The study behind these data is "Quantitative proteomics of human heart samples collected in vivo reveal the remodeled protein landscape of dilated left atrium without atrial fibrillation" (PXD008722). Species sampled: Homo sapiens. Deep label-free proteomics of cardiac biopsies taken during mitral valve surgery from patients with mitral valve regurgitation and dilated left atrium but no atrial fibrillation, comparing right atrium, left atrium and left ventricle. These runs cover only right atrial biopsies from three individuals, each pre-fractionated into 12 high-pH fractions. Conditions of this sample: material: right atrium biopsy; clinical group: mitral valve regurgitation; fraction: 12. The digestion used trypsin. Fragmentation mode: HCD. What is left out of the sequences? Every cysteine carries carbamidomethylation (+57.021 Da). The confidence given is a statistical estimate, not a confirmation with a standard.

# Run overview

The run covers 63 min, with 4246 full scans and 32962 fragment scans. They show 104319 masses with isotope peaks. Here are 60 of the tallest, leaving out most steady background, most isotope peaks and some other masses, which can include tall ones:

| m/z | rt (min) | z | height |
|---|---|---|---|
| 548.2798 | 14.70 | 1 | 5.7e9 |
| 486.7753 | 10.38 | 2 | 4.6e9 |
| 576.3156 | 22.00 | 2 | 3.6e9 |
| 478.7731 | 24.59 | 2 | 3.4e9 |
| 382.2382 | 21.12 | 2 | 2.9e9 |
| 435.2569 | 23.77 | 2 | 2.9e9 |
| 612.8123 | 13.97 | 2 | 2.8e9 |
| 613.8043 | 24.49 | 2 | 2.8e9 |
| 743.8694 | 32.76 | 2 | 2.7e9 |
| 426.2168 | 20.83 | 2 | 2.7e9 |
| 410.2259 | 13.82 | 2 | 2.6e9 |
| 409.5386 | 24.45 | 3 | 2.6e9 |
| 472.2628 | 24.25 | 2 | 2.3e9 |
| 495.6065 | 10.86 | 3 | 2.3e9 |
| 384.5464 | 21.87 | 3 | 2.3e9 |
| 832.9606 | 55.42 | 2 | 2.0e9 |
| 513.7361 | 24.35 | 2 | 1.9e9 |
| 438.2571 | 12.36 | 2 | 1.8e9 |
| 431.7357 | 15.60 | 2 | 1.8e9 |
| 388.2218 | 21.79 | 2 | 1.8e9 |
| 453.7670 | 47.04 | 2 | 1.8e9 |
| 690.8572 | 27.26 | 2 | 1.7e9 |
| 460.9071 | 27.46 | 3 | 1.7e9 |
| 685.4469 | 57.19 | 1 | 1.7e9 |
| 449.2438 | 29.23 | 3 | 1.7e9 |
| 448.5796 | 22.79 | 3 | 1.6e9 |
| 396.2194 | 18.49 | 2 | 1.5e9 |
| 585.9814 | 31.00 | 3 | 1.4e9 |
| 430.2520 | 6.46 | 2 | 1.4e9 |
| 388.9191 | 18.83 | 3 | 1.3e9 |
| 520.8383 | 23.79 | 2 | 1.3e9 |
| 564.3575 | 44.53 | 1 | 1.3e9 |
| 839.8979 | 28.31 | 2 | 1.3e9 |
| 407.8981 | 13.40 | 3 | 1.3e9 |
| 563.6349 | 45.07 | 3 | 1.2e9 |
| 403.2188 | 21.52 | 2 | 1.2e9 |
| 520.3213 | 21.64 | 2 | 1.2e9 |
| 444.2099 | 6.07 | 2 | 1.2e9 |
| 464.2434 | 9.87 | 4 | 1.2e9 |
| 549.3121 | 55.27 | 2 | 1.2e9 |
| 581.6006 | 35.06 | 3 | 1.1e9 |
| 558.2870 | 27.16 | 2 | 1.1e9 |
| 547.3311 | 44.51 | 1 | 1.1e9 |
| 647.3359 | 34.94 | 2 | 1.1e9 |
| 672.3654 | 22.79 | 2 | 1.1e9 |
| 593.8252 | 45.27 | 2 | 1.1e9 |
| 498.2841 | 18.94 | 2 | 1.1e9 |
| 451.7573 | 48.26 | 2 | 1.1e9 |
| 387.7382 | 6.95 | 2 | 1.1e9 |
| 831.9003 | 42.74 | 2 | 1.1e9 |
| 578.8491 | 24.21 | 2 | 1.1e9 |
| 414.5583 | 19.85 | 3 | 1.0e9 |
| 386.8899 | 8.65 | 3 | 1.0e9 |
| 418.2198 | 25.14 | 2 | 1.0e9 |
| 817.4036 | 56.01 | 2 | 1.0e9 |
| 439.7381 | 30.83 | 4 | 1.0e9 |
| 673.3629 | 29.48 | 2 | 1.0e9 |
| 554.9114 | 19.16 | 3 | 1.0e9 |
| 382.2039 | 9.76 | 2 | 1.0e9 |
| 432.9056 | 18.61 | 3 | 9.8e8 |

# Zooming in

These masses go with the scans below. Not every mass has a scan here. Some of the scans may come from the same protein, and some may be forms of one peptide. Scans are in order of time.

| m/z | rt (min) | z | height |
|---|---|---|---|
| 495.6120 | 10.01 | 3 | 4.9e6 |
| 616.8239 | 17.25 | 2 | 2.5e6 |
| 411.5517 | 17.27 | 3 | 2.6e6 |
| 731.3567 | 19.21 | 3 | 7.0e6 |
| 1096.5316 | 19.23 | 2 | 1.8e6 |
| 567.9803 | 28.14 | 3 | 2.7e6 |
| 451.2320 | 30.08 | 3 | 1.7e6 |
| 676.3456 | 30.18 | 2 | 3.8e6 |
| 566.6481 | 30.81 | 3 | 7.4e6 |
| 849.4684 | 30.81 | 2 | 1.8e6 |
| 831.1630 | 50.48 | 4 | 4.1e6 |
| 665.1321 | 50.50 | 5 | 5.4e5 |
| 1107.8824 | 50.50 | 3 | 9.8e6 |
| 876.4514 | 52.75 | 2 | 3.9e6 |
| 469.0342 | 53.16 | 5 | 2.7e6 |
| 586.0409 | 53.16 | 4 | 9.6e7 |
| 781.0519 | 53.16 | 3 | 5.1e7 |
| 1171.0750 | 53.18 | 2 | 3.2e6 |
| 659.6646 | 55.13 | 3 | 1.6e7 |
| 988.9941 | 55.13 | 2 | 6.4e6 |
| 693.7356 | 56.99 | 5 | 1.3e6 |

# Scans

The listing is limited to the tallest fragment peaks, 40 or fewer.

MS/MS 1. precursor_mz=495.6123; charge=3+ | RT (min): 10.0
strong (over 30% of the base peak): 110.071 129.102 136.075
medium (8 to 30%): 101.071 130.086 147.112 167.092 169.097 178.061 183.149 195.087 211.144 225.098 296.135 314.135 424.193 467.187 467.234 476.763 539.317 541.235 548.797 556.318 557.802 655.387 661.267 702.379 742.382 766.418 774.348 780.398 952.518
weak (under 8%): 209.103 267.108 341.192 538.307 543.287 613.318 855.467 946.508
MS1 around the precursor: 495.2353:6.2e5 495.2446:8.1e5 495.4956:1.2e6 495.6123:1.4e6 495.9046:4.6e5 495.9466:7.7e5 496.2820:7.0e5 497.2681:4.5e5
Interpreted peaks:
147.112 y1 +K
341.192 y3 +GH
556.318 y5 +SK
655.387 y6 +V
946.508 y8 +YQ
557.802 y10 2+ +PA
539.317 b5
702.379 b6 +Y
129.102 y1-H2O
130.086 y1-NH3
538.307 y5-H2O
766.418 y7-NH3
548.797 y10-H2O 2+
613.318 y11-H2O 2+
167.092 internal GH-CO
169.097 internal PA
195.087 internal GH
101.071 Q immonium
110.071 H immonium
136.075 Y immonium
Possible peptides:
1) KLEPAYQVSKGHK: near certain
From: Myosin-binding protein C, cardiac-type (MYBPC3, Q14896)

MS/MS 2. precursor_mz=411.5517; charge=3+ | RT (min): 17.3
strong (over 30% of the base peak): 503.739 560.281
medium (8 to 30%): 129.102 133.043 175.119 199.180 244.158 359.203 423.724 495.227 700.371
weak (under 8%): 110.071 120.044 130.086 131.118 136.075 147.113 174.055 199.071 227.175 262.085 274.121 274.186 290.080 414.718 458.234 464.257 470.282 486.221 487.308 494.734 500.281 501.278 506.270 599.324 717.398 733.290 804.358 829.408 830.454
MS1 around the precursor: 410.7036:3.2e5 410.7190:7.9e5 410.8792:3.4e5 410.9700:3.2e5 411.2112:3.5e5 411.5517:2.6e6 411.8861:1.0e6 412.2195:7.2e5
Interpreted peaks:
175.119 y1 +R
274.186 y2 +V
487.308 y4 +GR
244.158 y4 2+
717.398 y6 +TE
359.203 y6 2+
423.724 y7 2+ +E
503.739 y8 2+ +C
560.281 y9 2+ +L
227.175 b2 +LL
470.282 y4-NH3
599.324 y5-NH3
700.371 y6-NH3
829.408 y7-NH3
414.718 y7-H2O 2+
494.734 y8-H2O 2+
495.227 y8-NH3 2+
199.180 a2
262.085 internal CE-CO
274.121 internal LC
290.080 internal CE
133.043 C(cam) immonium
Possible peptides:
1) LLCETEGRVR: near certain
From: Myosin-binding protein C, cardiac-type (MYBPC3, Q14896)

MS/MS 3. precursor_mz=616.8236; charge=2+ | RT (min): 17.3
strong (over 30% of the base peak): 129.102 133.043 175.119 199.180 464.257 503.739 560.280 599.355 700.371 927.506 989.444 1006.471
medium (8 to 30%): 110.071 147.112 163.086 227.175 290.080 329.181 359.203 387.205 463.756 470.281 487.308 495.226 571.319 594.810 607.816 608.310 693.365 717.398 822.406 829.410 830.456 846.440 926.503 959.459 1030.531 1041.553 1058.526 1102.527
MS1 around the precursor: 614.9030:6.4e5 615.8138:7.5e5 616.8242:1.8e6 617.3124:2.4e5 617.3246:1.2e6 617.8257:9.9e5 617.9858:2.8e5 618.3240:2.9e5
The same neutral mass as scan 2, at another charge and at about the same time. The peaks in common include scan 2's b2, y1, y4, y6, y6 2+, y8 2+ and y9 2+.
Interpreted peaks:
175.119 y1 +R
487.308 y4 +GRV
717.398 y6 +TE
359.203 y6 2+
846.440 y7 +E
1006.471 y8 +C
503.739 y8 2+
560.280 y9 2+ +L
227.175 b2 +LL
387.205 b3 +C
959.459 b8
1058.526 b9 +V
470.281 y4-NH3
700.371 y6-NH3
829.410 y7-NH3
989.444 y8-NH3
495.226 y8-NH3 2+
1102.527 y9-NH3
199.180 a2
1030.531 a9
607.816 parent-H2O 2+
608.310 parent-NH3 2+
290.080 internal CE
133.043 C(cam) immonium
Possible peptides:
1) LLCETEGRVR: near certain
From: Myosin-binding protein C, cardiac-type (MYBPC3, Q14896)

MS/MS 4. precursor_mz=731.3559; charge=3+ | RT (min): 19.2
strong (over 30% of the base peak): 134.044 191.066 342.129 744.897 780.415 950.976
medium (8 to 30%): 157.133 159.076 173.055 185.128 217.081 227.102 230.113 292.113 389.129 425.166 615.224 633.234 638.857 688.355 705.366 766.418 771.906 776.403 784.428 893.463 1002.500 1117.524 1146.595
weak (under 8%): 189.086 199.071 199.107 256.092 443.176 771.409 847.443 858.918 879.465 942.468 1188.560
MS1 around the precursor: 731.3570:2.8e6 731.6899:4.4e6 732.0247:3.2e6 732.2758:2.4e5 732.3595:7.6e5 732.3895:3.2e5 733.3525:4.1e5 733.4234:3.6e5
Interpreted peaks:
134.044 y1 +D
191.066 y2 +G
292.113 y3 +T
633.234 y6 +PED
185.128 b2 +AI
784.428 b8
638.857 b13 2+
744.897 b15 2+ +PD
780.415 b16 2+ +A
893.463 b18 2+ +PE
950.976 b19 2+ +D
173.055 y2-H2O
389.129 y4-H2O
615.224 y6-H2O
766.418 b8-H2O
771.409 b16-H2O 2+
771.906 b16-NH3 2+
942.468 b19-NH3 2+
157.133 a2
159.076 internal TG
189.086 internal DT-CO
199.071 internal DT-H2O
199.107 internal PE-CO
217.081 internal DT
227.102 internal PE
230.113 internal TQ
342.129 internal PED
443.176 internal PEDT
Possible peptides:
1) AITQGNKAPARPAPDAPEDTGD: very likely
From: Myosin-binding protein C, cardiac-type (MYBPC3, Q14896)

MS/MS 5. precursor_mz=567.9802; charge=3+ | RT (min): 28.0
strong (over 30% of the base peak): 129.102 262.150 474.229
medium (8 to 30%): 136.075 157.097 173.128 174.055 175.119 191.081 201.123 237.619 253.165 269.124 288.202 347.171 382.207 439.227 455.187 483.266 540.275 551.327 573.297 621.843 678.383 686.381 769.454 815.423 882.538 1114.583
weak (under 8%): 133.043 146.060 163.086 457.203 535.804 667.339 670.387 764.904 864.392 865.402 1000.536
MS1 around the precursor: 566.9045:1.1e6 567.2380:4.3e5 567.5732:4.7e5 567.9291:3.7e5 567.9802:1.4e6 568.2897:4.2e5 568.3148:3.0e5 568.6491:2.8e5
Interpreted peaks:
175.119 y1 +R
262.150 y2 +S
474.229 y4 +PD
237.619 y4 2+
573.297 y5 +V
686.381 y6 +L
815.423 y7 +E
1000.536 y9 +GK
1114.583 y10 +N
621.843 y11 2+ +K
678.383 y12 2+ +L
157.097 b2 +GV
347.171 b3 +W[Trp->Kynurenin]
457.203 y4-NH3
764.904 y13-NH3 2+
129.102 a2
Possible peptides:
1) GVW[Trp->Kynurenin]LKNGKELVPDSR: very likely
From: Myosin-binding protein C, cardiac-type (MYBPC3, Q14896)

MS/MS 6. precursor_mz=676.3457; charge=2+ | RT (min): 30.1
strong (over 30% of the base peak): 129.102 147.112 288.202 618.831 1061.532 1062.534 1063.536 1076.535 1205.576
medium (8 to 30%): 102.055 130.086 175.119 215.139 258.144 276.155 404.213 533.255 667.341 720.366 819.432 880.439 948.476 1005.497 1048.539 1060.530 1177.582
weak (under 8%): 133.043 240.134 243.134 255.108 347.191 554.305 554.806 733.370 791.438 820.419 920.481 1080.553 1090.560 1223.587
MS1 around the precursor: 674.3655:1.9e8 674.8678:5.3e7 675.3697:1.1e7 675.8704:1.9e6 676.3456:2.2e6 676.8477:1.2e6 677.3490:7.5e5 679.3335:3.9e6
Interpreted peaks:
147.112 y1 +K
276.155 y2 +E
347.191 y3 +A
404.213 y4 +G
533.255 y5 +E
733.370 y7 +TV
880.439 y8 +F
1080.553 y10 +SI
618.831 y11 2+ +R
720.366 b6
819.432 b7 +V
948.476 b8 +E
1005.497 b9 +G
1076.535 b10 +A
1205.576 b11 +E
129.102 y1-H2O
130.086 y1-NH3
258.144 y2-H2O
1062.534 y10-H2O
1063.536 y10-NH3
255.108 b2-NH3
791.438 a7
920.481 a8
1048.539 a10
1177.582 a11
667.341 parent-H2O 2+
102.055 E immonium
Possible peptides:
1) DRSIFTVEGAEK: near certain
From: Myosin-binding protein C, cardiac-type (MYBPC3, Q14896)

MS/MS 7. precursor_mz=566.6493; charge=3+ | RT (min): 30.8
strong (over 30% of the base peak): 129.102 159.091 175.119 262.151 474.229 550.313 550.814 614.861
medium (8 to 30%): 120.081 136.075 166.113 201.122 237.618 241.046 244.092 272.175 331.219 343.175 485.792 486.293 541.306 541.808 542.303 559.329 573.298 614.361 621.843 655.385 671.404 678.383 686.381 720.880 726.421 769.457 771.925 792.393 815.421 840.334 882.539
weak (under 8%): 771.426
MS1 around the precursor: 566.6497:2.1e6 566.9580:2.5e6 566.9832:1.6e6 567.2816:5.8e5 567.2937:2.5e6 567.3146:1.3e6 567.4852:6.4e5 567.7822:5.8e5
Against scan 5, the neutral mass is about 3.99 Da lighter. The peaks in common include that scan's y2, y4, y4 2+, y5, y6, y7, y11 2+ and y12 2+. Shifted by that mass: scan 5's b3 to 343.175.
Interpreted peaks:
175.119 y1 +R
262.151 y2 +S
474.229 y4 +PD
237.618 y4 2+
573.298 y5 +V
686.381 y6 +L
815.421 y7 +E
621.843 y11 2+
678.383 y12 2+ +L
771.426 y13 2+ +W
343.175 b3 +GVW
129.102 a2
159.091 W immonium
771.925 y13 2+ isotope
Possible peptides:
1) GVWLKNGKELVPDSR: near certain
From: Myosin-binding protein C, cardiac-type (MYBPC3, Q14896)

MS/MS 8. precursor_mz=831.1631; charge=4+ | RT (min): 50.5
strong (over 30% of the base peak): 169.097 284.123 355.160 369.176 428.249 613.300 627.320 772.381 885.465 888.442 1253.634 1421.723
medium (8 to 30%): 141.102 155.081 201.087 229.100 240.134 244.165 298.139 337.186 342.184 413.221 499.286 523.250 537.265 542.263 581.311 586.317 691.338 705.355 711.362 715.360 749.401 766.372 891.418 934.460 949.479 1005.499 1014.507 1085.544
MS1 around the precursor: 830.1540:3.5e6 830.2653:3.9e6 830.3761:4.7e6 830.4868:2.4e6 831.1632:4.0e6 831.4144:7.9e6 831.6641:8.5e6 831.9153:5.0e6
Interpreted peaks:
244.165 y2 +PK
428.249 y4 +PS
499.286 y5 +A
586.317 y6 +S
715.360 y7 +E
772.381 y8 +G
885.465 y9 +L
1014.507 y10 +E
1085.544 y11 +A
1253.634 y13 +PA
627.320 y13 2+
1421.723 y15 +PA
711.362 y15 2+
888.442 y19 2+
201.087 b2 +AE
298.139 b3 +P
542.263 b5 +ML
613.300 b6 +A
949.479 b10
141.102 internal AP-CO
155.081 internal PG
169.097 internal AP
229.100 internal PM
240.134 internal APA
284.123 internal PGE
337.186 internal APAP
342.184 internal PML
355.160 internal APGE
369.176 internal APAE
413.221 internal PMLA
523.250 internal PGEAPA
537.265 internal PAPAEA
581.311 internal PMLAPA
Possible peptides:
1) AEPMLAPAPAPAEATGAPGEAPAPAAELGESAPSPK: very likely
From: Myosin-binding protein C, cardiac-type (MYBPC3, Q14896)

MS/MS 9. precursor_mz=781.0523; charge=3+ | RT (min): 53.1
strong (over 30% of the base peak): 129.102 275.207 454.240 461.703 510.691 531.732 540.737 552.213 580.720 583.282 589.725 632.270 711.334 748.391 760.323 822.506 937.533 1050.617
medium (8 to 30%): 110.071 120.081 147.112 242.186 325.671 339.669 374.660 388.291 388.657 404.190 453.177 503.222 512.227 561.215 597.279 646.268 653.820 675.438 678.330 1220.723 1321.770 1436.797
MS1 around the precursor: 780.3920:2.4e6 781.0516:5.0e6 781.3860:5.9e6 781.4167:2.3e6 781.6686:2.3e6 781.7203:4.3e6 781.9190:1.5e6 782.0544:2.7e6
Interpreted peaks:
147.112 y1 +K
275.207 y2 +K
388.291 y3 +L
675.438 y6 +SSL
822.506 y7 +F
937.533 y8 +D
1050.617 y9 +L
1220.723 y11 +GI
1321.770 y12 +T
1436.797 y13 +D
552.213 b4
388.657 b6 2+ +SH
453.177 b7 2+ +E
510.691 b8 2+ +D
561.215 b9 2+ +T
589.725 b10 2+ +G
646.268 b11 2+ +I
760.323 b13 2+ +LD
129.102 y1-H2O
454.240 b4-H3PO4
678.330 b6-H3PO4
339.669 b6-H3PO4 2+
404.190 b7-H3PO4 2+
461.703 b8-H3PO4 2+
512.227 b9-H3PO4 2+
540.737 b10-H3PO4 2+
580.720 b10-H2O 2+
597.279 b11-H3PO4 2+
653.820 b12-H3PO4 2+
711.334 b13-H3PO4 2+
748.391 parent-H3PO4 3+
242.186 internal LK
110.071 H immonium
120.081 F immonium
Possible peptides:
1) RIS[Phospho]DSHEDTGILDFSSLLKK: likely
2) RISDS[Phospho]HEDTGILDFSSLLKK: long shot
Positional isomers that this scan does not fully resolve.
From: Myosin-binding protein C, cardiac-type (MYBPC3, Q14896)

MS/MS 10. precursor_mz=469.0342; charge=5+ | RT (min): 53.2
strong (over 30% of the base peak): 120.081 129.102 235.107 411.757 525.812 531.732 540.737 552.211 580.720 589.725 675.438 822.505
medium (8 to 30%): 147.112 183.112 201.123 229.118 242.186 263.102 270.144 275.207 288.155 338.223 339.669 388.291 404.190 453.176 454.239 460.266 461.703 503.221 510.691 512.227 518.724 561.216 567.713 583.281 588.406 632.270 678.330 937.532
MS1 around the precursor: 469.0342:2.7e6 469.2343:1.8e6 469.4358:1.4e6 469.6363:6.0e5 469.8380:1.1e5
Interpreted peaks:
147.112 y1 +K
275.207 y2 +K
388.291 y3 +L
588.406 y5 +SL
675.438 y6 +S
338.223 y6 2+
822.505 y7 +F
411.757 y7 2+
937.532 y8 +D
525.812 y9 2+ +L
552.211 b4
453.176 b7 2+ +SHE
510.691 b8 2+ +D
561.216 b9 2+ +T
589.725 b10 2+ +G
129.102 y1-H2O
460.266 y8-H2O 2+
454.239 b4-H3PO4
678.330 b6-H3PO4
339.669 b6-H3PO4 2+
404.190 b7-H3PO4 2+
461.703 b8-H3PO4 2+
512.227 b9-H3PO4 2+
540.737 b10-H3PO4 2+
580.720 b10-H2O 2+
183.112 internal SL-H2O
201.123 internal SL
229.118 internal LD
235.107 internal FS
242.186 internal LK
263.102 internal DF
270.144 internal SSL-H2O
288.155 internal SSL
120.081 F immonium
Possible peptides:
1) RIS[Phospho]DSHEDTGILDFSSLLKK: very likely
2) RISDS[Phospho]HEDTGILDFSSLLKK: long shot
Positional isomers that this scan does not fully resolve.
From: Myosin-binding protein C, cardiac-type (MYBPC3, Q14896)

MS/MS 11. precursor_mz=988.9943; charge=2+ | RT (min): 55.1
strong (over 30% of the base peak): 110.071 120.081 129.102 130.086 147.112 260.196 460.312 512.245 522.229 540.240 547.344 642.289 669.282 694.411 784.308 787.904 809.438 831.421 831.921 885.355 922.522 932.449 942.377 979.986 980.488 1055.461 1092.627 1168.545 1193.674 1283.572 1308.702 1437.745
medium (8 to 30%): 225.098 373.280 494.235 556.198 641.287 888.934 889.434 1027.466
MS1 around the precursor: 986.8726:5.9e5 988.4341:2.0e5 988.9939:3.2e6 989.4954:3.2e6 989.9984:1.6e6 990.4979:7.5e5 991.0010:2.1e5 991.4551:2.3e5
Interpreted peaks:
147.112 y1 +K
260.196 y2 +L
373.280 y3 +L
460.312 y4 +S
547.344 y5 +S
694.411 y6 +F
809.438 y7 +D
922.522 y8 +L
1092.627 y10 +GI
1193.674 y11 +T
1308.702 y12 +D
1437.745 y13 +E
787.904 y14 2+ +H
831.421 y15 2+ +S
888.934 y16 2+ +D
932.449 y17 2+ +S
540.240 b5
669.282 b6 +E
784.308 b7 +D
885.355 b8 +T
942.377 b9 +G
1055.461 b10 +I
1168.545 b11 +L
1283.572 b12 +D
642.289 b12 2+
129.102 y1-H2O
130.086 y1-NH3
522.229 b5-H2O
512.245 a5
641.287 a6
1027.466 a10
979.986 parent-H2O 2+
980.488 parent-NH3 2+
225.098 internal SH
110.071 H immonium
120.081 F immonium
831.921 y15 2+ isotope
889.434 y16 2+ isotope
Possible peptides:
1) ISDSHEDTGILDFSSLLK: near certain
From: Myosin-binding protein C, cardiac-type (MYBPC3, Q14896)

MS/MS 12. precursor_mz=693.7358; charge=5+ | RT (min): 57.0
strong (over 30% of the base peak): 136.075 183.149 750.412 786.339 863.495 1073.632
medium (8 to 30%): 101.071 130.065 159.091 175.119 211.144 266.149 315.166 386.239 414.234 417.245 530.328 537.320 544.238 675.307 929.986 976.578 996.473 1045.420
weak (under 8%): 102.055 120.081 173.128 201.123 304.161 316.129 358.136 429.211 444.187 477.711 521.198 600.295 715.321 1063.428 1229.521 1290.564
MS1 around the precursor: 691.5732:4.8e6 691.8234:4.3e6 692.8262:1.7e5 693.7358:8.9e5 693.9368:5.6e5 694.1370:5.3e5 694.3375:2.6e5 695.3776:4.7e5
Interpreted peaks:
175.119 y1 +R
304.161 y2 +E
417.245 y3 +L
530.328 y4 +I
750.412 y6 +GY
863.495 y7 +L
976.578 y8 +I
1073.632 y9 +P
537.320 y9 2+
929.986 y17 2+
201.123 b2 +IS
315.166 b3 +N
414.234 b4 +V
600.295 b6 +GE
715.321 b7 +D
1063.428 b10 +SCT
1290.564 b12 +VQ
1045.420 b10-H2O
173.128 a2
386.239 a4
183.149 internal PI-CO
211.144 internal PI
266.149 internal PPA
316.129 internal WE
358.136 internal DGGQ
429.211 internal PPAY
444.187 internal QWE
544.238 internal PPAYD
101.071 Q immonium
102.055 E immonium
136.075 Y immonium
159.091 W immonium
Possible peptides:
1) ISNVGEDSCTVQWEPPAYDGGQPILGYILER with an M+1 precursor: near certain
From: Myosin-binding protein C, cardiac-type (MYBPC3, Q14896)

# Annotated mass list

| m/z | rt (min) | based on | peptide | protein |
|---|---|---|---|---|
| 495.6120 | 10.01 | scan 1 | KLEPAYQVSKGHK | MYBPC3 |
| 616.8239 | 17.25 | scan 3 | LLCETEGRVR | MYBPC3 |
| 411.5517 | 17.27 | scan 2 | LLCETEGRVR | MYBPC3 |
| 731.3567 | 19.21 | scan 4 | AITQGNKAPARPAPDAPEDTGD | MYBPC3 |
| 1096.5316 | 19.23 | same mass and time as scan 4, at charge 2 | AITQGNKAPARPAPDAPEDTGD | MYBPC3 |
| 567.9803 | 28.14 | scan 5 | GVW[Trp->Kynurenin]LKNGKELVPDSR | MYBPC3 |
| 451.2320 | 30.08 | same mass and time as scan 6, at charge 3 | DRSIFTVEGAEK | MYBPC3 |
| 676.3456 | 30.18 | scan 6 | DRSIFTVEGAEK | MYBPC3 |
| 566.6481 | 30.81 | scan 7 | GVWLKNGKELVPDSR | MYBPC3 |
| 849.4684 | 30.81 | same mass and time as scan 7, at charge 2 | GVWLKNGKELVPDSR | MYBPC3 |
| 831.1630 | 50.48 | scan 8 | AEPMLAPAPAPAEATGAPGEAPAPAAELGESAPSPK | MYBPC3 |
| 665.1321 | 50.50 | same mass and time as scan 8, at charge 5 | AEPMLAPAPAPAEATGAPGEAPAPAAELGESAPSPK | MYBPC3 |
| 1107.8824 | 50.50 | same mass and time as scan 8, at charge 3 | AEPMLAPAPAPAEATGAPGEAPAPAAELGESAPSPK | MYBPC3 |
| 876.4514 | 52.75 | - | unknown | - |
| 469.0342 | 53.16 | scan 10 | RIS[Phospho]DSHEDTGILDFSSLLKK (site uncertain) | MYBPC3 |
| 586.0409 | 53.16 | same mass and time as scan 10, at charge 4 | RIS[Phospho]DSHEDTGILDFSSLLKK (site uncertain) | MYBPC3 |
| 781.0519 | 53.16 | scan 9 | RIS[Phospho]DSHEDTGILDFSSLLKK (site uncertain) | MYBPC3 |
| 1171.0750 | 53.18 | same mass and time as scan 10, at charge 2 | RIS[Phospho]DSHEDTGILDFSSLLKK (site uncertain) | MYBPC3 |
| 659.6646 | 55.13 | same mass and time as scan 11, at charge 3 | ISDSHEDTGILDFSSLLK | MYBPC3 |
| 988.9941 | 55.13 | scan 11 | ISDSHEDTGILDFSSLLK | MYBPC3 |
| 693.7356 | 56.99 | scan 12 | ISNVGEDSCTVQWEPPAYDGGQPILGYILER with an M+1 precursor | MYBPC3 |

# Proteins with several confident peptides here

- Scans 1, 2, 3, 4, 5, 6, 7, 8, 9, 10, 11 and 12: 9 peptides of Myosin-binding protein C, cardiac-type (MYBPC3, Q14896). These scans cover residues 100-135, 282-301, 368-380, 575-589, 686-707, 717-726, 732-743 and 780-810 of its 1274 residues.